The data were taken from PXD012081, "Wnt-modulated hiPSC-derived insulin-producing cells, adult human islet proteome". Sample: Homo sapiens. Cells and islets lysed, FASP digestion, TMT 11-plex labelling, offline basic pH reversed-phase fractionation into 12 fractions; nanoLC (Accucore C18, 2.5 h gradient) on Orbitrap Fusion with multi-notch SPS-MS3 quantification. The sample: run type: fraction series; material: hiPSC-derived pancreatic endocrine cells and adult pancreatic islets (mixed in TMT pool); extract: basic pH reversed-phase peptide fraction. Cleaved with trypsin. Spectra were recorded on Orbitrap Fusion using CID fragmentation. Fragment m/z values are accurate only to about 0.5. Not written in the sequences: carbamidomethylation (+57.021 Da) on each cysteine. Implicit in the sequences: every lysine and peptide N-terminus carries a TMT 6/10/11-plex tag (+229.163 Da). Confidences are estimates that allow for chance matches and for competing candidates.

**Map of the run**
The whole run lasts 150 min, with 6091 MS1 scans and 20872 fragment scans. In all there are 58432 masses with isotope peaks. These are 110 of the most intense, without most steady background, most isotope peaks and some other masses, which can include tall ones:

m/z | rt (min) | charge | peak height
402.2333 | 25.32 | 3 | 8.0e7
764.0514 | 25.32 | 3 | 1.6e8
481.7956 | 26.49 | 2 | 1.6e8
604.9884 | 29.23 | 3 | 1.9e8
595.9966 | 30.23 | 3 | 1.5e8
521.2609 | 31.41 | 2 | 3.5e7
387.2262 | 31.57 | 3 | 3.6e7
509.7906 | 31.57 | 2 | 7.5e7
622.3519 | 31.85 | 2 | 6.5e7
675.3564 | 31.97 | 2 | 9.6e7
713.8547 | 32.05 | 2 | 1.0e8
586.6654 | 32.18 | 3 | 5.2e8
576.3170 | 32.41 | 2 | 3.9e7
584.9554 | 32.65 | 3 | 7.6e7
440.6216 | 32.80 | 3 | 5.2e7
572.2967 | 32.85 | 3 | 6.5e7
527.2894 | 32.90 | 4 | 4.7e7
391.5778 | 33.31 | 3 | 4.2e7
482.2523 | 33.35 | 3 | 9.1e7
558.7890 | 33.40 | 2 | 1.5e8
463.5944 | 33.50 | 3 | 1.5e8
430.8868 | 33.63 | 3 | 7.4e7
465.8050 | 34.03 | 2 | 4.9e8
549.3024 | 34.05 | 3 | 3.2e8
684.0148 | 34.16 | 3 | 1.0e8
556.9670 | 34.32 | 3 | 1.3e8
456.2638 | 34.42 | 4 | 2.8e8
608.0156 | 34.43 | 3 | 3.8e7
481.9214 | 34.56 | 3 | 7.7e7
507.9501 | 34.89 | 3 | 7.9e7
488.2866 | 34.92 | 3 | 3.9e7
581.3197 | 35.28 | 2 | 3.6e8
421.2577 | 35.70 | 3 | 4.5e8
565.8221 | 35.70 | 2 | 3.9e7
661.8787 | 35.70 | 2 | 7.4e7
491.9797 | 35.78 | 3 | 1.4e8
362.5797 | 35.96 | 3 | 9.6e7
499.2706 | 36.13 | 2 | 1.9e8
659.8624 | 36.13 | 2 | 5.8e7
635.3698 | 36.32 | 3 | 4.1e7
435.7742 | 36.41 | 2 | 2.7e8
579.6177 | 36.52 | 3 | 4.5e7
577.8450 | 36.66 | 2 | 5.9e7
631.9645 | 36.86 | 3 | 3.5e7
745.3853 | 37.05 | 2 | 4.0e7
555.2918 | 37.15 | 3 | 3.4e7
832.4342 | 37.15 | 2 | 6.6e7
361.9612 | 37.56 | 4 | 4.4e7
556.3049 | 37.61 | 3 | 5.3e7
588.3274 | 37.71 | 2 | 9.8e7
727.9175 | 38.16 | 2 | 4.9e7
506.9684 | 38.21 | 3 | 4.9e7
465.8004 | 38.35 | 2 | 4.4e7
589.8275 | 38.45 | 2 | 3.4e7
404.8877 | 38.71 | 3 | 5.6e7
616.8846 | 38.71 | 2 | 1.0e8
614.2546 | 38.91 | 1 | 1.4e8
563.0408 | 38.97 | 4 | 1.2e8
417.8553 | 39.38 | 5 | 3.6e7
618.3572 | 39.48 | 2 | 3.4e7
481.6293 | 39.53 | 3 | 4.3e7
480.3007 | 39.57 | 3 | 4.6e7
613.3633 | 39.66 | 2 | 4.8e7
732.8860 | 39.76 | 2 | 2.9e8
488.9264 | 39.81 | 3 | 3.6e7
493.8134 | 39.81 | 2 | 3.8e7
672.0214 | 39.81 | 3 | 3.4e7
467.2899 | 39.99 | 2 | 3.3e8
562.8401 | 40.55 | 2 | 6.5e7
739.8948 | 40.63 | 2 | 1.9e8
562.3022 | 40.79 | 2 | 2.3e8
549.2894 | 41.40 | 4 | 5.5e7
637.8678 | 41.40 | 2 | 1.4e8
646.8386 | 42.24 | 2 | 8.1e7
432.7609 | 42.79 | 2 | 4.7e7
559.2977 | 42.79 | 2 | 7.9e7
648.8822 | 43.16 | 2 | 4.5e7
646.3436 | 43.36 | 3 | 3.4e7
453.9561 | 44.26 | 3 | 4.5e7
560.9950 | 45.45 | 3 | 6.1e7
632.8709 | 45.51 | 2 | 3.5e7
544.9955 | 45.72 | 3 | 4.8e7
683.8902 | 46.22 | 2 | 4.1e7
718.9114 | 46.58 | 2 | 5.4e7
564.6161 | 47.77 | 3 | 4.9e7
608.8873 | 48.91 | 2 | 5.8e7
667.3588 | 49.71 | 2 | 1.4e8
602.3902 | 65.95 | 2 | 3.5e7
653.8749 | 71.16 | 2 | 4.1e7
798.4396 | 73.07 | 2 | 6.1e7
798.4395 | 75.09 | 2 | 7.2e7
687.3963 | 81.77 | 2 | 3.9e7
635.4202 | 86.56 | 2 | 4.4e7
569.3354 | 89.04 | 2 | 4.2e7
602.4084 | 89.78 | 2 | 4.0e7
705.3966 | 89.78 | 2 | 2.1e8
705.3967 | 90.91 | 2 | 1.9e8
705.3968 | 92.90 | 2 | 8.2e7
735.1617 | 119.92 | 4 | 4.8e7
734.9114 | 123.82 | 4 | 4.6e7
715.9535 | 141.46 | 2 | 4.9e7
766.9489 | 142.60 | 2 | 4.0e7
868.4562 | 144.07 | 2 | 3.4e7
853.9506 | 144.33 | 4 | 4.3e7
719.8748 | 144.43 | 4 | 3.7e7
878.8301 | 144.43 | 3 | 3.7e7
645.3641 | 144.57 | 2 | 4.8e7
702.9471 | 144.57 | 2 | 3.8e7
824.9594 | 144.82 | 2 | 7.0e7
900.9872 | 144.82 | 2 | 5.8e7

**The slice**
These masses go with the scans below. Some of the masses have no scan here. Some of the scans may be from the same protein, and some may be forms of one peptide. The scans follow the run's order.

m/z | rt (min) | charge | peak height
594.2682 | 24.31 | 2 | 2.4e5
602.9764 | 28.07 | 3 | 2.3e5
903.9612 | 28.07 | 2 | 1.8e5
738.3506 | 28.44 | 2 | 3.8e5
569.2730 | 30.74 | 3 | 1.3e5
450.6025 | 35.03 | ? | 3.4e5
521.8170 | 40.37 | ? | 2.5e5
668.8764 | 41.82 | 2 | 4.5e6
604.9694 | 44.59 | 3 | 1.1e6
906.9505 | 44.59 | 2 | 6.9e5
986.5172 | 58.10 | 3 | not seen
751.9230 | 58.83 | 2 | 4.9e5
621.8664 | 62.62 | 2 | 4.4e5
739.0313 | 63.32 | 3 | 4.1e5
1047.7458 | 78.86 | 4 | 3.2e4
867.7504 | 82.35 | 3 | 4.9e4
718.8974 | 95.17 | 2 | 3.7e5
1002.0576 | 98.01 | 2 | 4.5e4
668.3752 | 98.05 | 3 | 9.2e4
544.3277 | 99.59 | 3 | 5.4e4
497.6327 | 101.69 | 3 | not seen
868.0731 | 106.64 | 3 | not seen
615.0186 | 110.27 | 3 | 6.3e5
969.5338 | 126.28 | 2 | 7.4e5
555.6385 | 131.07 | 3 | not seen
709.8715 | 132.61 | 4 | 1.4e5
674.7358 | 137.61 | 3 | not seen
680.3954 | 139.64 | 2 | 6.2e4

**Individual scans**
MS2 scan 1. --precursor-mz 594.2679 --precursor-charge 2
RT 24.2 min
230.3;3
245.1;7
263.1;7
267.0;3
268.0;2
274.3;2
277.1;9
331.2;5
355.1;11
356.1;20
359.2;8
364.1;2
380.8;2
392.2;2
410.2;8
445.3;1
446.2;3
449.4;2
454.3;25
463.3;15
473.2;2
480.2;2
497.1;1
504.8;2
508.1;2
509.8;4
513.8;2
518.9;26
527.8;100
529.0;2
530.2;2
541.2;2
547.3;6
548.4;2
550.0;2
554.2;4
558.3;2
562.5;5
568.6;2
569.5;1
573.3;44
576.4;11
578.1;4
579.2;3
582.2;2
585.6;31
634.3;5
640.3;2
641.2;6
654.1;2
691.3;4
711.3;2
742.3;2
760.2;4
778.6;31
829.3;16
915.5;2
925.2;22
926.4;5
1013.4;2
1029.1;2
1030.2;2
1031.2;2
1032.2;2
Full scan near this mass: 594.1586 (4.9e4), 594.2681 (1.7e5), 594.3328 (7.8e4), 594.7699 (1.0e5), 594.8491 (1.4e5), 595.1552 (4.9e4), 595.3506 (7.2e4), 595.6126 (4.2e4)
Fragment matches: y2-H2O+ (245.1); y2+ (263.1); y3+ (410.2); b2+ (446.2); b3+ (547.3); b3+ isotope (548.4); y5+ (554.2); parent-H2O++ (585.6); b4+ (634.3); y6+ (641.2); b5+ (691.3)
Proposed peptides:
  SETSGSFED (98%)
Protein: Annexin A4 (ANXA4, P09525)

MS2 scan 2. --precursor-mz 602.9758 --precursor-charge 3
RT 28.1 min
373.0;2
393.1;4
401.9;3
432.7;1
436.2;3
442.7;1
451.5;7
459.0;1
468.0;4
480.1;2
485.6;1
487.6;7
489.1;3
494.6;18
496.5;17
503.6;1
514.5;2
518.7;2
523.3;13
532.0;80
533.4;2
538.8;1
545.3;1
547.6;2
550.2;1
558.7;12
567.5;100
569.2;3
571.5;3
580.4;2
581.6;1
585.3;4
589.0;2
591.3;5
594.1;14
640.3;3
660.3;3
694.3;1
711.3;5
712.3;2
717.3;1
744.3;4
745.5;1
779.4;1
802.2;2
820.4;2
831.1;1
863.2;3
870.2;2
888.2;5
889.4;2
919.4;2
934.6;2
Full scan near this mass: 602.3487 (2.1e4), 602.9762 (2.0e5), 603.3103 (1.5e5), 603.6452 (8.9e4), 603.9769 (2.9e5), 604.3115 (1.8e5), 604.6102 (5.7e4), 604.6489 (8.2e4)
Fragment matches: y10++ (494.6); b9-H2O++ (523.3); b9++ (532.0); y7+ (744.3); y7+ isotope (745.5)
Proposed peptides:
  NSSNTSVGSPSNTIGR (90%)
Protein: CLIP-associating protein 1 (CLASP1, Q7Z460)

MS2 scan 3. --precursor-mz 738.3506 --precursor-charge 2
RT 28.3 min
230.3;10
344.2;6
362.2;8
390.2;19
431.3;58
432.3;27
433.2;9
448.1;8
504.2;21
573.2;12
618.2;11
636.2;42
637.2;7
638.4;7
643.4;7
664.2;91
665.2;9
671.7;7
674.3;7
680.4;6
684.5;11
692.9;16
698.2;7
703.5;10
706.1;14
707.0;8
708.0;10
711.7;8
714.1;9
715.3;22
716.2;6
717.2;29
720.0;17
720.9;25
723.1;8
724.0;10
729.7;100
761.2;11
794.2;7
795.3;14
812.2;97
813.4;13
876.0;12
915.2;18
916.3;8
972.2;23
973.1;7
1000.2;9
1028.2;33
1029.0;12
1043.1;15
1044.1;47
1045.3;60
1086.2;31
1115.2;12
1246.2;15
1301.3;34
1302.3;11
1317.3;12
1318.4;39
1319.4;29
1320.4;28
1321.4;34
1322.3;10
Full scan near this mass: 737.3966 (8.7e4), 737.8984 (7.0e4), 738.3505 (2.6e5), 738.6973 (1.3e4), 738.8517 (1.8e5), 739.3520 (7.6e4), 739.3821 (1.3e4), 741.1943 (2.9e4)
Fragment matches: a1+ (362.2); b1+ (390.2); y4+ (448.1); b2+ (504.2); y6+ (618.2); a3+ (636.2); b3+ (664.2); b3+ isotope (665.2); y7-NH3+ (698.2); y7+ (715.3); y7+ isotope (716.2); b4+ (761.2); y8-H2O+ (794.2); y8-NH3+ (795.3); y8+ (812.2); y8+ isotope (813.4); b6+ (915.2); b6+ isotope (916.3); y9+ (972.2); y9+ isotope (973.1); b7+ (1028.2); b7+ isotope (1029.0); y10+ (1086.2); b8+ (1115.2); b10+ (1301.3); b10+ isotope (1302.3)
Proposed peptides:
  CNCPPGLSGER (99%)
Protein: Laminin subunit alpha-5 (LAMA5, O15230)

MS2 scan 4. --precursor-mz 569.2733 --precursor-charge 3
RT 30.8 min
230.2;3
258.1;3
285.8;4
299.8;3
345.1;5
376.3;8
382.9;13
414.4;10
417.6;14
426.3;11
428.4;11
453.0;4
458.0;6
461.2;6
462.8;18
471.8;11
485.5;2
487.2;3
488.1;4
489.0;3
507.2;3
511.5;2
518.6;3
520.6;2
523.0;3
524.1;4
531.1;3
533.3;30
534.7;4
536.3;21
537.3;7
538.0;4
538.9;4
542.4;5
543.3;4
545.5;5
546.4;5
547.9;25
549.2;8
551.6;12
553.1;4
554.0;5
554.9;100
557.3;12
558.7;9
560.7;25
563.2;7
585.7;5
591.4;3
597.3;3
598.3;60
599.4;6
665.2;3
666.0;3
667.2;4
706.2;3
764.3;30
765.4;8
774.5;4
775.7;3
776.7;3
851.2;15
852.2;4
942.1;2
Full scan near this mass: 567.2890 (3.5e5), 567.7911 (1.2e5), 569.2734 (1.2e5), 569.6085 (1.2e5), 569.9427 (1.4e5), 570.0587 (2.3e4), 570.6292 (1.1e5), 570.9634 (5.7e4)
Fragment matches: y1+ (376.3); y4++ (382.9); y5++ (426.3); b5++ (428.4); b2+ (461.2); b6-H2O++ (462.8); b6++ (471.8); y2+ (536.3); y2+ isotope (537.3); y7++ (554.9); b3+ (598.3); b3+ isotope (599.4); y4+ (764.3); y4+ isotope (765.4); y5+ (851.2); y5+ isotope (852.2)
Proposed peptides:
  ACHPCSPMCK (99%)
Protein: Receptor tyrosine-protein kinase erbB-2 (ERBB2, P04626)

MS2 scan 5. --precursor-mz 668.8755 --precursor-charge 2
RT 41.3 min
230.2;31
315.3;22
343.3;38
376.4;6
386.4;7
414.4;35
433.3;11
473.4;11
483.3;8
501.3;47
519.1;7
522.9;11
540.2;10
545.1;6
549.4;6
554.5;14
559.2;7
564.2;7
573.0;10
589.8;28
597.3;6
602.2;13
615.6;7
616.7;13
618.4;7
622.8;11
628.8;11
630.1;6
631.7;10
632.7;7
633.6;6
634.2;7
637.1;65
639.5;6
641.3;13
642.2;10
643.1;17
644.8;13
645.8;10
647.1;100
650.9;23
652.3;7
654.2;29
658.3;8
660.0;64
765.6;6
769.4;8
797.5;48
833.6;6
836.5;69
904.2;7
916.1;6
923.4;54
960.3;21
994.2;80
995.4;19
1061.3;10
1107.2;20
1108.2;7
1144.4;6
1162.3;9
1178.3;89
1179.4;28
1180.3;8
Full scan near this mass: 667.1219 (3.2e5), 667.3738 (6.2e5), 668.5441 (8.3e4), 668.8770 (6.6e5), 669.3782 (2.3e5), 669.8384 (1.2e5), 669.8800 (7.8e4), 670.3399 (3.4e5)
Fragment matches: a1+ (315.3); b1+ (343.3); a2+ (386.4); b2+ (414.4); a3+ (473.4); b3-H2O+ (483.3); b3+ (501.3); y4+ (540.2); parent-H2O++ (660.0); b6+ (797.5); y7+ (836.5); y8+ (923.4)
Proposed peptides:
  LASPAQYTTR (99%)
Protein: Chymotrypsin-like protease CTRL-1 (CTRL, P40313)

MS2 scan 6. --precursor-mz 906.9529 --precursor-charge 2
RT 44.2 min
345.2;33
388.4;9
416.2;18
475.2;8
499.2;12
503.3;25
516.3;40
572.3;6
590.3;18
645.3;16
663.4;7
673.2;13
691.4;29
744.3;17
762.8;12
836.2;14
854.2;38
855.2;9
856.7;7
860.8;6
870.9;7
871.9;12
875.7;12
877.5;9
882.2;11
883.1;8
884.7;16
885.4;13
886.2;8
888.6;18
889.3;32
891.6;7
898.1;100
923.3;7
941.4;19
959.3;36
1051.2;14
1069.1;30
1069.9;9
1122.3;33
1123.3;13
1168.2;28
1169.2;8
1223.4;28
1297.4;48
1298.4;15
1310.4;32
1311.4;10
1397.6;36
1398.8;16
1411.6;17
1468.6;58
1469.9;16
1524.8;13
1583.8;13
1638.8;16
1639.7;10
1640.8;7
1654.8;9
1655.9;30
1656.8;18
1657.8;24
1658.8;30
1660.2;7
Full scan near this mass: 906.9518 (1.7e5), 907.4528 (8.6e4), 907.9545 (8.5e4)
Fragment matches: b1+ (345.2); b2+ (416.2); a3+ (475.2); y4-NH3+ (499.2); b3+ (503.3); y4+ (516.3); b4-H2O+ (572.3); b4+ (590.3); y5+ (645.3); a5+ (663.4); b5-H2O+ (673.2); b5+ (691.4); y6+ (744.3); b6-H2O+ (836.2); b6+ (854.2); b6+ isotope (855.2); parent-H2O++ (898.1); b7-H2O+ (923.3); b7+ (941.4); y8+ (959.3); b8+ (1069.1); y9+ (1122.3); y9+ isotope (1123.3); y10+ (1223.4); b10+ (1297.4); b10+ isotope (1298.4); y11+ (1310.4); y11+ isotope (1311.4); y12+ (1397.6); y12+ isotope (1398.8); b11+ (1411.6); y13+ (1468.6); b12+ (1524.8); b13+ (1638.8); b13+ isotope (1639.7)
Proposed peptides:
  DASSTYSQVENLNR (99%)
Protein: Leucine-rich repeat and WD repeat-containing protein 1 (LRWD1, Q9UFC0)

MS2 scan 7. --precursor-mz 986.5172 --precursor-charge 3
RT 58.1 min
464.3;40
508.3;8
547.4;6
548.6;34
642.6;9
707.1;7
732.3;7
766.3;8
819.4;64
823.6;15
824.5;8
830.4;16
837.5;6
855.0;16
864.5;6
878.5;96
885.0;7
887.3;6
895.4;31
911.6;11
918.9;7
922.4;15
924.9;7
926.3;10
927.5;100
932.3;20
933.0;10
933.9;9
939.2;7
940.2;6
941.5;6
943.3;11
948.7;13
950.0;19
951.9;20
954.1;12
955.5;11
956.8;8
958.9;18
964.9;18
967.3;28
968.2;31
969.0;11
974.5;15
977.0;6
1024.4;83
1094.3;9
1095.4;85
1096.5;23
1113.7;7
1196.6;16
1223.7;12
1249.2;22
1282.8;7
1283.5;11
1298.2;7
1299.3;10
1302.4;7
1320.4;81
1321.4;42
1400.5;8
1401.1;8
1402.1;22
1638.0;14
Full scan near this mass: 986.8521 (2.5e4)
Fragment matches: y4++ (464.3); y6++ (548.6); y8++ (642.6); y9++ (707.1); b4+ (766.3); y11++ (819.4); y3+ (830.4); y12++ (855.0); b5+ (895.4); y13++ (918.9); y4+ (927.5); b14++ (932.3); y14++ (967.3); b6+ (1024.4); y6+ (1095.4); y7+ (1196.6); b8+ (1249.2); y8+ or y19++ (1283.5); b9-H2O+ (1302.4); b9+ (1320.4); b9+ isotope (1321.4); y11+ (1638.0)
Proposed peptides:
  YDEEEEPQAPQESTPAPPKK (99%)
Protein: ATP-dependent RNA helicase DDX39A (DDX39A, O00148)

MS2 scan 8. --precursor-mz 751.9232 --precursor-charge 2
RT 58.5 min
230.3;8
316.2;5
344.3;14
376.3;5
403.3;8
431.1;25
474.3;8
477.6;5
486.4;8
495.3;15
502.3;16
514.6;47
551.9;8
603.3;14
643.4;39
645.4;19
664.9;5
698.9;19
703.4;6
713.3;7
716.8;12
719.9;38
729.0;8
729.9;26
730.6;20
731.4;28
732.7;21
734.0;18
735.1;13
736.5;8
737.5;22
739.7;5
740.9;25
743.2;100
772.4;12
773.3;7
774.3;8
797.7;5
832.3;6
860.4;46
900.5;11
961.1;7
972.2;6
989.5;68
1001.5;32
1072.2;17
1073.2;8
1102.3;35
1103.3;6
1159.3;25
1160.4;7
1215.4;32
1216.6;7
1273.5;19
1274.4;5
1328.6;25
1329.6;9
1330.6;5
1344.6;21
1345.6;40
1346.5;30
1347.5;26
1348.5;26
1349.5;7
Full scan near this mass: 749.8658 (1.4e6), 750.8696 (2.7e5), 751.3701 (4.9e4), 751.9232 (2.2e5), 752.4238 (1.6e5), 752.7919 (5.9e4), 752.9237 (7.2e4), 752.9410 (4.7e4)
Fragment matches: a1+ (316.2); b1+ (344.3); a2+ (403.3); b2+ (431.1); a3+ (474.3); b3+ (502.3); y4+ (514.6); b4+ (603.3); y5+ (643.4); a5+ (703.4); b5-H2O+ (713.3); b5+ (731.4); parent-H2O++ (743.2); y6+ (772.4); y6+ isotope (773.3); a6+ (832.3); b6+ (860.4); y7+ (900.5); b7+ (989.5); y8+ (1001.5); b8+ (1102.3); b8+ isotope (1103.3); b9+ (1215.4); b10+ (1328.6); b10+ isotope (1329.6)
Proposed peptides:
  NSATQEELLLR (99%)
Protein: Glucose-fructose oxidoreductase domain-containing protein 2 (GFOD2, Q3B7J2)

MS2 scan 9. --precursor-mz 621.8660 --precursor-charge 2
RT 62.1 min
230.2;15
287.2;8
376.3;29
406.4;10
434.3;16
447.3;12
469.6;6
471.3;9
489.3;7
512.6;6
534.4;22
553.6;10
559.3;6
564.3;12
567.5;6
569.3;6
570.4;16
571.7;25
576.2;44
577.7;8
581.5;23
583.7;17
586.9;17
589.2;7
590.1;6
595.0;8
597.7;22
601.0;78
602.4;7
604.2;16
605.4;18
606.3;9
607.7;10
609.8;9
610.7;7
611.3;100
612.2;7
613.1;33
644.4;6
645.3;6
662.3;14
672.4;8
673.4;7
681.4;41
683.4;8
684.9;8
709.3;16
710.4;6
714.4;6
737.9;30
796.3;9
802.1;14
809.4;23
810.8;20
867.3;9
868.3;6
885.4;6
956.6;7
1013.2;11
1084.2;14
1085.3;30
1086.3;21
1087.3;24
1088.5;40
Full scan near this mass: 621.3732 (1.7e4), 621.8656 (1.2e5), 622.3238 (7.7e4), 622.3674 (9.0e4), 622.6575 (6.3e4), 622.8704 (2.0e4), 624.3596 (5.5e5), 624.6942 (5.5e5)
Fragment matches: b1+ (287.2); y1+ (376.3); a2+ (406.4); b2+ (434.3); y2+ (447.3); y3+ (534.4); b3+ (581.5); parent-H2O++ (613.1); y4-H2O+ (644.4); y4+ (662.3); b4+ (709.3); b4+ isotope (710.4); b5+ (796.3); y5+ (809.4); y6+ (956.6)
Proposed peptides:
  GFFQSAK (99%)
Protein: Mediator of RNA polymerase II transcription subunit 20 (MED20, Q9H944)

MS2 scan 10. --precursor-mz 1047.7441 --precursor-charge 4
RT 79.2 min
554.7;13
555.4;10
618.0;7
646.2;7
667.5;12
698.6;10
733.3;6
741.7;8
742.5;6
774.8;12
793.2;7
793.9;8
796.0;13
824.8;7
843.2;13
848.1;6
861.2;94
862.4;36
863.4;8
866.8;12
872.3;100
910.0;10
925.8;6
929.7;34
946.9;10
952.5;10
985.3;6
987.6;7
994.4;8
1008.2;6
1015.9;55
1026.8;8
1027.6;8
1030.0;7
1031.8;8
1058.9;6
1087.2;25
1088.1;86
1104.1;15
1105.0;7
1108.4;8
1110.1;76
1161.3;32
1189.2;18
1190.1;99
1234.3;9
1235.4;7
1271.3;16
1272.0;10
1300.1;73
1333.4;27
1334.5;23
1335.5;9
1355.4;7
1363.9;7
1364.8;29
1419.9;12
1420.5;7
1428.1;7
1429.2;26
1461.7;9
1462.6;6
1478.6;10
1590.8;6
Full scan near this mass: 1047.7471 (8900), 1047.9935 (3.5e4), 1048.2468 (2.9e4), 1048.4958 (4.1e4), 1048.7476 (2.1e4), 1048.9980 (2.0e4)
Fragment matches: b5+ (646.2); b11++ (667.5); y11++ (698.6); b6+ (733.3); b13++ (796.0); y22+++ (848.1); b7+ (861.2); b7+ isotope (862.4); y23+++ (866.8); y14++ (872.3); y24+++ (910.0); y15++ (929.7); y25+++ (952.5); y17++ (1015.9); y18++ (1058.9); y29+++ (1110.1); y20++ (1161.3); y22++ (1271.3); y23++ (1300.1); y24-H2O++ (1355.4); y25++ (1428.1); b12+ (1461.7); b12+ isotope (1462.6); b13+ (1590.8)
Proposed peptides:
  QGSGSSQPM[Oxidation]EVQEGYGFGSGDDPYSSAEPHVSGVKR (98%)
Protein: Transcription intermediary factor 1-beta (TRIM28, Q13263)

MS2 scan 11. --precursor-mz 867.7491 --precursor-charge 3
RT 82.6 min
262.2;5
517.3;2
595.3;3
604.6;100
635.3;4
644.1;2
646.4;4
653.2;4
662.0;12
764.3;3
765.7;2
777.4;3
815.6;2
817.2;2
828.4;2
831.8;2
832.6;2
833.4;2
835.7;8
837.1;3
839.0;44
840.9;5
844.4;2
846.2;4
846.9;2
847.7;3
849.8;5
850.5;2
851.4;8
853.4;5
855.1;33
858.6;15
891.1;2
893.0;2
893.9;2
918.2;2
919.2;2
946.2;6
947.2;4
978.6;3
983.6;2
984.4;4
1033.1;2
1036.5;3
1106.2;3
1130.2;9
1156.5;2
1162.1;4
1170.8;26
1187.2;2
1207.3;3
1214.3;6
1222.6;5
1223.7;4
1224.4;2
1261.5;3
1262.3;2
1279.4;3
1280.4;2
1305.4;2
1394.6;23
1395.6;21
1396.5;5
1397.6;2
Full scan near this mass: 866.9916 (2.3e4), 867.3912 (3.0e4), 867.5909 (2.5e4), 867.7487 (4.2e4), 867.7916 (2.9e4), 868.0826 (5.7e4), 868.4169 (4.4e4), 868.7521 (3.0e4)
Fragment matches: y2+ (262.2); b3+ (517.3); y10++ (604.6); y5+ (635.3); b4+ (646.4); y11++ (662.0); y6+ (764.3); b5+ (777.4); b14++ (855.1); y17++ (978.6); b18++ (1106.2); y20++ (1130.2); b19++ (1170.8); b20++ (1214.3); b11+ (1394.6); b11+ isotope (1395.6)
Proposed peptides:
  LSSEMNTSTVN[Deamidated]SAREELMESR (98%)
Protein: Lamin-B1 (LMNB1, P20700)

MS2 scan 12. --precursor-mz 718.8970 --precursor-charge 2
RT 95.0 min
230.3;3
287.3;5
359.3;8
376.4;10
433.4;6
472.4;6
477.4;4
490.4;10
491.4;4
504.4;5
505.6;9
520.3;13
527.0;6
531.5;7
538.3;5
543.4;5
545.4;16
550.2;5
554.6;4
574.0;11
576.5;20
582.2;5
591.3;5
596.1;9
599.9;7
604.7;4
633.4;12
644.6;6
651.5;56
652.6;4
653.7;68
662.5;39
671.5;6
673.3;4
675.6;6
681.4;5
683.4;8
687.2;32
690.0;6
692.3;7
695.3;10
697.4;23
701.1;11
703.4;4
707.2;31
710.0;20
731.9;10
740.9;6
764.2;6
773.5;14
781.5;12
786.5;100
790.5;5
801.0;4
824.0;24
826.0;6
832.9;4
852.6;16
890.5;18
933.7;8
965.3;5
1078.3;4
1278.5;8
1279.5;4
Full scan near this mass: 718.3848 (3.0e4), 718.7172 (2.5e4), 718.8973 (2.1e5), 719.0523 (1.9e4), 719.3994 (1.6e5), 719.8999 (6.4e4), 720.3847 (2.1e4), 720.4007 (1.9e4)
Fragment matches: none
Proposed peptides: no confident match

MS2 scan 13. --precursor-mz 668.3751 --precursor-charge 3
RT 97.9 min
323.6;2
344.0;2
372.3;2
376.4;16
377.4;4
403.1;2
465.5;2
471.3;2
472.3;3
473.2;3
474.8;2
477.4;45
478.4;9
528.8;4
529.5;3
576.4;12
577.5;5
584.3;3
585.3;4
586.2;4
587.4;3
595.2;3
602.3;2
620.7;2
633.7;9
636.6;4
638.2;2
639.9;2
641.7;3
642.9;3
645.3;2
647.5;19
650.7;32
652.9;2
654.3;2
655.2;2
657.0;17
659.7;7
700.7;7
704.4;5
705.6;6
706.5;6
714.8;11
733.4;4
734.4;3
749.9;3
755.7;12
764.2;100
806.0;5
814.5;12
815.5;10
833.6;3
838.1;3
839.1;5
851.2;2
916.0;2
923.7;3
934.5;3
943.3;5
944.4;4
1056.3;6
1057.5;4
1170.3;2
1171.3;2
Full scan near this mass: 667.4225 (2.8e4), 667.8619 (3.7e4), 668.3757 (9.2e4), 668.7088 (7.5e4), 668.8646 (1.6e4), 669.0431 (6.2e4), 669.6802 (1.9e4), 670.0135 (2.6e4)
Fragment matches: y1+ (376.4); y1+ isotope (377.4); b6++ (472.3); y2+ (477.4); y2+ isotope (478.4); b7++ (528.8); y3+ (576.4); y3+ isotope (577.5); b9++ (650.7); y4+ (704.4); b10++ (714.8); b11++ (764.2); y5+ (833.6)
Proposed peptides:
  EVEIDQLNEQVTK (99%)
Protein: A-kinase anchor protein 9 (AKAP9, Q99996)

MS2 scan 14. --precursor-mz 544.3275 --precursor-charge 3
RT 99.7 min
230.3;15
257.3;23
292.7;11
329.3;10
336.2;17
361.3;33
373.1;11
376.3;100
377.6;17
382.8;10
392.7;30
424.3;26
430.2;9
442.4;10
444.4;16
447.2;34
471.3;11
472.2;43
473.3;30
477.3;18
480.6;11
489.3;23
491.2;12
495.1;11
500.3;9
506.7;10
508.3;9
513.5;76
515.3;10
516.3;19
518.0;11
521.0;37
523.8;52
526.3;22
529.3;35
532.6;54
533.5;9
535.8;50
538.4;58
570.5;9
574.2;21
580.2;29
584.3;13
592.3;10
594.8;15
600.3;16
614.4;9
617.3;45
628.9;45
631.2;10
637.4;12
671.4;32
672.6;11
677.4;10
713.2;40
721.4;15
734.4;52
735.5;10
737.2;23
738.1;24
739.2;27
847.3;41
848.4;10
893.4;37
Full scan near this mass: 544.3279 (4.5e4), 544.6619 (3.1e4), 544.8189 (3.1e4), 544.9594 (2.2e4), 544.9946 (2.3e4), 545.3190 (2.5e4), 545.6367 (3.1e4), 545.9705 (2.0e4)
Fragment matches: y1+ (376.3); b7++ (424.3); y2+ or y8++ (513.5); parent-H2O+++ (538.4); y3+ (584.3); y4+ (671.4); y4+ isotope (672.6); b5+ (677.4); b6+ (734.4); b6+ isotope (735.5)
Proposed peptides:
  GFTAAGILSAHK (99%)
Protein: Pyrroline-5-carboxylate reductase 2 (PYCR2, Q96C36)

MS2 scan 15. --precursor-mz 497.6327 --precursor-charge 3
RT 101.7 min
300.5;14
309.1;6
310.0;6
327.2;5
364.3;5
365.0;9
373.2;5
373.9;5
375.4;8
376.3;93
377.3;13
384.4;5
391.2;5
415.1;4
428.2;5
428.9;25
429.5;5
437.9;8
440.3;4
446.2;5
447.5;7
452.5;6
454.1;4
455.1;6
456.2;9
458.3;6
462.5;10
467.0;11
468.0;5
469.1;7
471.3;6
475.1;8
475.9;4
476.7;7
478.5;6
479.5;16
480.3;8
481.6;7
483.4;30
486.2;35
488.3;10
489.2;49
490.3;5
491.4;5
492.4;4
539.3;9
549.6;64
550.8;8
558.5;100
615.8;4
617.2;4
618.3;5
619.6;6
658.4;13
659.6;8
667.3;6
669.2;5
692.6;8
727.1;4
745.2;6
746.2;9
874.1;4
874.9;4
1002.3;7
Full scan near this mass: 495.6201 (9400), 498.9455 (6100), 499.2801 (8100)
Fragment matches: y1+ (376.3); y1+ isotope (377.3); b6-H2O++ (428.9); b6++ (437.9); y2+ (489.2); y2+ isotope (490.3); b8-H2O++ (549.6); b8++ (558.5); y3+ (617.2); b4+ (658.4); b5+ (745.2); y4+ (746.2)
Proposed peptides:
  LSDLSEQLK (99%)
Protein: A-kinase anchor protein 9 (AKAP9, Q99996)

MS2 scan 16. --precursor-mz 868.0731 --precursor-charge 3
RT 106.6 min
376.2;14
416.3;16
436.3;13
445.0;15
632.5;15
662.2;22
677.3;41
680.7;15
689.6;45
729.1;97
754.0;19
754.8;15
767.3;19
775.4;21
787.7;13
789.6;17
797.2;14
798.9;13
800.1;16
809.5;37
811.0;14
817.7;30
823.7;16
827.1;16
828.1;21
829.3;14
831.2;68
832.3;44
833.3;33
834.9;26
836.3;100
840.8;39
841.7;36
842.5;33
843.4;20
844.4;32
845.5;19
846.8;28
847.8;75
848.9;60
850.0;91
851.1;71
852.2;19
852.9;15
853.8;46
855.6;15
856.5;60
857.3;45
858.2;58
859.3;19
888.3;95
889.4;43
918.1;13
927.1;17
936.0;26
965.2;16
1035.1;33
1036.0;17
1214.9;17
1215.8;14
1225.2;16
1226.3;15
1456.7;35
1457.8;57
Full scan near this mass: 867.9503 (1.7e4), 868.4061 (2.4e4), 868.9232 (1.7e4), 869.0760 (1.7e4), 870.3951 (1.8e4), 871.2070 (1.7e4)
Fragment matches: y8++ (416.3); y3+ (436.3); y13++ (632.5); b5+ (662.2); y6+ (677.3); y15++ (689.6); b15-H2O++ (775.4); b6+ (809.5); y8+ (831.2); y8+ isotope (832.3); b16++ (858.2); y9+ (888.3); y9+ isotope (889.4); y10+ (1035.1); y10+ isotope (1036.0); b24++ (1214.9)
Proposed peptides:
  GGNFGFGDSR[Deamidated]GGGGNFGPGPGSNFR (35%)
Protein: Heterogeneous nuclear ribonucleoproteins A2/B1 (HNRNPA2B1, P22626), if the peptide is right

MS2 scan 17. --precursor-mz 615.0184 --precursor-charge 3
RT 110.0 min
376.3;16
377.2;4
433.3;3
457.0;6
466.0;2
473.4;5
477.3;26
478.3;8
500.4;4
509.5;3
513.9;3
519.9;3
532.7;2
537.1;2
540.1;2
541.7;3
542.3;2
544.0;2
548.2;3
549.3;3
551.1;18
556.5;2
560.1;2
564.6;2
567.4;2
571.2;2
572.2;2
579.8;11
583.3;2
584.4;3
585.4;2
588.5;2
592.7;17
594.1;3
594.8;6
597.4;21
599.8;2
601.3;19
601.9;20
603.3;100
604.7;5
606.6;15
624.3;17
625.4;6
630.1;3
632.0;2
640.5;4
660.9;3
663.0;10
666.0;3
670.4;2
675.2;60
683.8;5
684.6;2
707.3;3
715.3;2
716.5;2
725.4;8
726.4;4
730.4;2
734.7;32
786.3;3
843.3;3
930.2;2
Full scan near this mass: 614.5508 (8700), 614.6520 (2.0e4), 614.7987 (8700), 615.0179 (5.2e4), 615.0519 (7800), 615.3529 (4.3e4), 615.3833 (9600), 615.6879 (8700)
Fragment matches: y1+ (376.3); y1+ isotope (377.2); y2+ (477.3); y2+ isotope (478.3); b3+ (584.4); b10-H2O++ (601.3); y3+ (624.3); y3+ isotope (625.4); b11-H2O++ (675.2); b4+ (715.3); y4+ (725.4); y4+ isotope (726.4); b12++ (734.7); b5+ (786.3)
Proposed peptides:
  QILMASGSTTFTK (99%)
Protein: Pre-mRNA-processing-splicing factor 8 (PRPF8, Q6P2Q9)

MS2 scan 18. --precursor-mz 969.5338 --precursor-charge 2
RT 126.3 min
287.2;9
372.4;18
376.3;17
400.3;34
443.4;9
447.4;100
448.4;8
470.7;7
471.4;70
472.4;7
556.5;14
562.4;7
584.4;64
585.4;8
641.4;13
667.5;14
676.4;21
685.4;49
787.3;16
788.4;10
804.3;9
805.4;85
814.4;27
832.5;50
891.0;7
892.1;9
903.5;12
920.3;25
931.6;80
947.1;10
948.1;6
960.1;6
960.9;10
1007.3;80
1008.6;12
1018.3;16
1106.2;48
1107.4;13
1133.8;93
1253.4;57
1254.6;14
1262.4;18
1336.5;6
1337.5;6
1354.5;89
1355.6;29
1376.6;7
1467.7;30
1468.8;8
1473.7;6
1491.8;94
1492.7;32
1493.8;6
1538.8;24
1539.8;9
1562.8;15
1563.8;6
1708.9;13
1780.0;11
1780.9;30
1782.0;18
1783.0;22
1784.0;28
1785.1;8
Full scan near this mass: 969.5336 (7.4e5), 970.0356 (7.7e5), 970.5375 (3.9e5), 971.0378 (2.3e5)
Fragment matches: b1+ (287.2); a2+ (372.4); y1+ (376.3); b2+ (400.3); a3+ (443.4); y2+ (447.4); y2+ isotope (448.4); b3+ (471.4); b3+ isotope (472.4); a4+ (556.5); y3+ (562.4); b4+ (584.4); b4+ isotope (585.4); b5-H2O+ (667.5); y4+ (676.4); b5+ (685.4); y5-H2O+ (787.3); y5-H2O+ isotope (788.4); y5+ (805.4); b6-H2O+ (814.4); b6+ (832.5); a7+ or y6-NH3+ (903.5); y6+ (920.3); b7+ (931.6); y7+ (1007.3); y8+ (1106.2); y8+ isotope (1107.4); b9+ (1133.8); y9+ (1253.4); y9+ isotope (1254.6); b10+ (1262.4); y10-H2O+ (1336.5); y10-H2O+ isotope (1337.5); y10+ (1354.5); y10+ isotope (1355.6); b11+ (1376.6); y11+ (1467.7); y11+ isotope (1468.8); b12-H2O+ (1473.7); b12+ (1491.8); b12+ isotope (1492.7); y12+ (1538.8); y12+ isotope (1539.8); b13+ (1562.8); b13+ isotope (1563.8)
Proposed peptides:
  GLAITFVSDENDAK (99%)
Protein: ATP-dependent RNA helicase DDX39A (DDX39A, O00148) (or a close relative)

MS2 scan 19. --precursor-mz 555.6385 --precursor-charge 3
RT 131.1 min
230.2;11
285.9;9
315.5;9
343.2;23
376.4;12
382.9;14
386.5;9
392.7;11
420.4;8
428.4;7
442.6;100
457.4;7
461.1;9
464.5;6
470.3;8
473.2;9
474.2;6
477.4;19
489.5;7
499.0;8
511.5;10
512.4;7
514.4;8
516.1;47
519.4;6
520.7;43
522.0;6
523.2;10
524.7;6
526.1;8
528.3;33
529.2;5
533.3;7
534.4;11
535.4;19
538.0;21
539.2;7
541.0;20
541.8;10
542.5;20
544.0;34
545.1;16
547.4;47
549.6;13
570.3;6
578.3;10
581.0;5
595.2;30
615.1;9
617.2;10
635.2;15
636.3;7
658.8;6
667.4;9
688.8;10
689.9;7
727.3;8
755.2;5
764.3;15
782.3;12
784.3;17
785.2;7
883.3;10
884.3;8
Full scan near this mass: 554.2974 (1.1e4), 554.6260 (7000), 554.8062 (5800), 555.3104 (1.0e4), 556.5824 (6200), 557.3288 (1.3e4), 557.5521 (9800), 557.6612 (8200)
Fragment matches: b7++ (442.6); b8++ (516.1); y11++ (519.4); b9-H2O++ (535.4); b9++ (544.0); y12++ (547.4); parent-H2O+++ (549.6); y6+ (578.3); b10++ (595.2); y7+ (635.2); y7+ isotope (636.3); b5+ (727.3); y8+ (782.3); b6+ (784.3); b6+ isotope (785.2); b7+ (883.3)
Proposed peptides:
  MLPGVGVFGTGSSAR (99%)
Protein: Glucose-fructose oxidoreductase domain-containing protein 2 (GFOD2, Q3B7J2)

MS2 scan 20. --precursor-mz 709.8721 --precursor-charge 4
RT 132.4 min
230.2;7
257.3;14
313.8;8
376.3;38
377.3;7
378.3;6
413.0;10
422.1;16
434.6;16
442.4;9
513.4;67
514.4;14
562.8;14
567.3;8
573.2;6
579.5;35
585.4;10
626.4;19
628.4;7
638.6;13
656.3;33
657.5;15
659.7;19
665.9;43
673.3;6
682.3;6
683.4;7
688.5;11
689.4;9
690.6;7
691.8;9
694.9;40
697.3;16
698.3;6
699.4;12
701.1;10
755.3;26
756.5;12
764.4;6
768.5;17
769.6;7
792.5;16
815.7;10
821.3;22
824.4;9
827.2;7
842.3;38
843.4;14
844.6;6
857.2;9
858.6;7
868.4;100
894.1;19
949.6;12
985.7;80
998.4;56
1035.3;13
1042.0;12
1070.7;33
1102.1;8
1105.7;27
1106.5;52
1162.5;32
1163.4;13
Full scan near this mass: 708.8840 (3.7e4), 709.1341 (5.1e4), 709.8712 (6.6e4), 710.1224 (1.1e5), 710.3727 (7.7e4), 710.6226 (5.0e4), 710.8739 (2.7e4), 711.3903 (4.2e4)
Fragment matches: y2++ (257.3); y3++ (313.8); y1+ (376.3); y1+ isotope (377.3); y2+ (513.4); y2+ isotope (514.4); b5-H2O+ (567.3); b5+ (585.4); y3+ (626.4); a6+ (628.4); y10++ (638.6); b6+ (656.3); b6+ isotope (657.5); y16+++ (665.9); y17+++ (694.9); y4+ (697.3); y4+ isotope (698.3); b7+ (755.3); b7+ isotope (756.5); y5+ (768.5); y5+ isotope (769.6); b8-H2O+ (824.4); b8+ (842.3); b8+ isotope (843.4); y14++ (868.4); y15++ (949.6); b18++ (985.7); y16++ (998.4); b19++ (1035.3); y17++ (1042.0); b20++ (1070.7); b21++ (1106.5); b22++ (1162.5)
Proposed peptides:
  GGPGSAVSPYPTFNPSSDVAALHK and a sodium ion in place of a proton (+21.982 Da), position not fixed by the fragments (90%)
Protein: Annexin A1 (ANXA1, P04083)

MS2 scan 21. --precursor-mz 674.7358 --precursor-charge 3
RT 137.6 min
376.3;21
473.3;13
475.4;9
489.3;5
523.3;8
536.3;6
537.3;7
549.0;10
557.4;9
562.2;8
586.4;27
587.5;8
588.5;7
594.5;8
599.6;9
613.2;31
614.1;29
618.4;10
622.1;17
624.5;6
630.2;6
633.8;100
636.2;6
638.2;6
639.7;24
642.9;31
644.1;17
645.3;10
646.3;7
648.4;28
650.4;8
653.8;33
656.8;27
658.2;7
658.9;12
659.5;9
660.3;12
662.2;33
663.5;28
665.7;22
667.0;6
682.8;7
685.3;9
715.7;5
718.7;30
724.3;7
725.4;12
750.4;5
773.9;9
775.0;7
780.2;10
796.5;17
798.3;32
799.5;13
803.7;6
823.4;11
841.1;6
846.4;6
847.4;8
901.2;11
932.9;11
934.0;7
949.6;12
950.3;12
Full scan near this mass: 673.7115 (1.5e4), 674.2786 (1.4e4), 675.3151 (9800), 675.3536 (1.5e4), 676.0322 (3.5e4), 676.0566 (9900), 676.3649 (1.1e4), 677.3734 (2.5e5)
Fragment matches: y1+ (376.3); b4++ (475.4); y2+ (489.3); b5++ (549.0); y3+ (586.4); b6++ (613.2); b7++ (662.2); b8++ (718.7); y5+ (796.5); b10++ (823.4); b4+ (949.6)
Proposed peptides:
  KACMFEPLPIK at M+1 (99%)
Protein: A-kinase anchor protein 9 (AKAP9, Q99996)

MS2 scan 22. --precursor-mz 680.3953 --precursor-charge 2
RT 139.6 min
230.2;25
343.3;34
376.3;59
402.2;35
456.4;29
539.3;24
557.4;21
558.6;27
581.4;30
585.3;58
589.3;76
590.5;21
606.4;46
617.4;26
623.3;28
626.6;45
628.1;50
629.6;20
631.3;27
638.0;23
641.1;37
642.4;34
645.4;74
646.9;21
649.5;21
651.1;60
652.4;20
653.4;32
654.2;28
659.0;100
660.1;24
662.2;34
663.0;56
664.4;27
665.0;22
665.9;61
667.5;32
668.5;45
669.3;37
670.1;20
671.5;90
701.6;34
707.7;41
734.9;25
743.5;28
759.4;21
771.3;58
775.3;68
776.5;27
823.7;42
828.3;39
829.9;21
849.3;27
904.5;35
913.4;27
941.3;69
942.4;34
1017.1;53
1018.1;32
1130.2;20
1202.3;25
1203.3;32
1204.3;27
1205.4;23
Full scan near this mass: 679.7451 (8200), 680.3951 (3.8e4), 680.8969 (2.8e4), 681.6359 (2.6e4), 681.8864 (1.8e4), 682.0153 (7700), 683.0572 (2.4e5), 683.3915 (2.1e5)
Fragment matches: b1+ (343.3); b2+ (456.4); a3+ (557.4); b3+ (585.3); y5+ (589.3); b4+ (642.4); parent-H2O++ (671.5); b5+ (771.3); y7+ (775.3); y7+ isotope (776.5); b6+ (828.3); y8+ (904.5); b7+ (941.3); b7+ isotope (942.4)
Proposed peptides:
  LLEGEGLPFR (99%)
Protein: Proto-oncogene tyrosine-protein kinase receptor Ret (RET, P07949)

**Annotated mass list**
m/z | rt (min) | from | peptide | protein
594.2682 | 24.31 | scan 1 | SETSGSFED | ANXA4
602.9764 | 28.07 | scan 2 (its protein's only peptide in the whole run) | NSSNTSVGSPSNTIGR | CLASP1 (rests on one peptide)
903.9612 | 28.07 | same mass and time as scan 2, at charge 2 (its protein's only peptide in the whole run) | NSSNTSVGSPSNTIGR | CLASP1 (rests on one peptide)
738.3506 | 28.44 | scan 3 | CNCPPGLSGER | LAMA5
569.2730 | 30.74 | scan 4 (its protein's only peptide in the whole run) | ACHPCSPMCK | ERBB2 (rests on one peptide)
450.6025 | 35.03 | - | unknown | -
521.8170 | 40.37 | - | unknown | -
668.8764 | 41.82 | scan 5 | LASPAQYTTR | CTRL
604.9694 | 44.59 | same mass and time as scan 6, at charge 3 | DASSTYSQVENLNR | LRWD1
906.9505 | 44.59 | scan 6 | DASSTYSQVENLNR | LRWD1
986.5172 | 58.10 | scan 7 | YDEEEEPQAPQESTPAPPKK | DDX39A
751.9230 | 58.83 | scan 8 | NSATQEELLLR | GFOD2
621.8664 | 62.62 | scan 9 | GFFQSAK | MED20
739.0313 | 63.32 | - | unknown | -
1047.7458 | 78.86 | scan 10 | QGSGSSQPM[Oxidation]EVQEGYGFGSGDDPYSSAEPHVSGVKR | TRIM28
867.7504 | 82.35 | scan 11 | LSSEMNTSTVN[Deamidated]SAREELMESR | LMNB1
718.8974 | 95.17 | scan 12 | unknown | -
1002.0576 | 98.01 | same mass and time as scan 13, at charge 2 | EVEIDQLNEQVTK | AKAP9
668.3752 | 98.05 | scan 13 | EVEIDQLNEQVTK | AKAP9
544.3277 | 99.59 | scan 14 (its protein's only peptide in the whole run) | GFTAAGILSAHK | PYCR2 (rests on one peptide)
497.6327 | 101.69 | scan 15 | LSDLSEQLK | AKAP9
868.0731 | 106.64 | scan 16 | GGNFGFGDSR[Deamidated]GGGGNFGPGPGSNFR (only a guess) | HNRNPA2B1, if the peptide is right
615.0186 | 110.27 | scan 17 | QILMASGSTTFTK | PRPF8
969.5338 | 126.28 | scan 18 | GLAITFVSDENDAK | DDX39A (or a close relative)
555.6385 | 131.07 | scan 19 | MLPGVGVFGTGSSAR | GFOD2
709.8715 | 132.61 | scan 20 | GGPGSAVSPYPTFNPSSDVAALHK plus a sodium ion in place of a proton (+21.982 Da), site not determined | ANXA1
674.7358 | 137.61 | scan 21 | KACMFEPLPIK at M+1 | AKAP9
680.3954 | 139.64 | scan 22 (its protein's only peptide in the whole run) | LLEGEGLPFR | RET (rests on one peptide)

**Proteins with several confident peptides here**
- Scans 7 and 18: 2 peptides of ATP-dependent RNA helicase DDX39A (DDX39A, O00148). These scans cover residues 13-32 and 384-397 of its 427 residues. 1 of the peptides could also come from a close relative.
- Scans 8 and 19: 2 peptides of Glucose-fructose oxidoreductase domain-containing protein 2 (GFOD2, Q3B7J2). These scans cover residues 3-17 and 272-282 of its 385 residues.
- Scans 13, 15 and 21: 3 peptides of A-kinase anchor protein 9 (AKAP9, Q99996). These scans cover residues 959-967, 2291-2303 and 2763-2773 of its 3907 residues.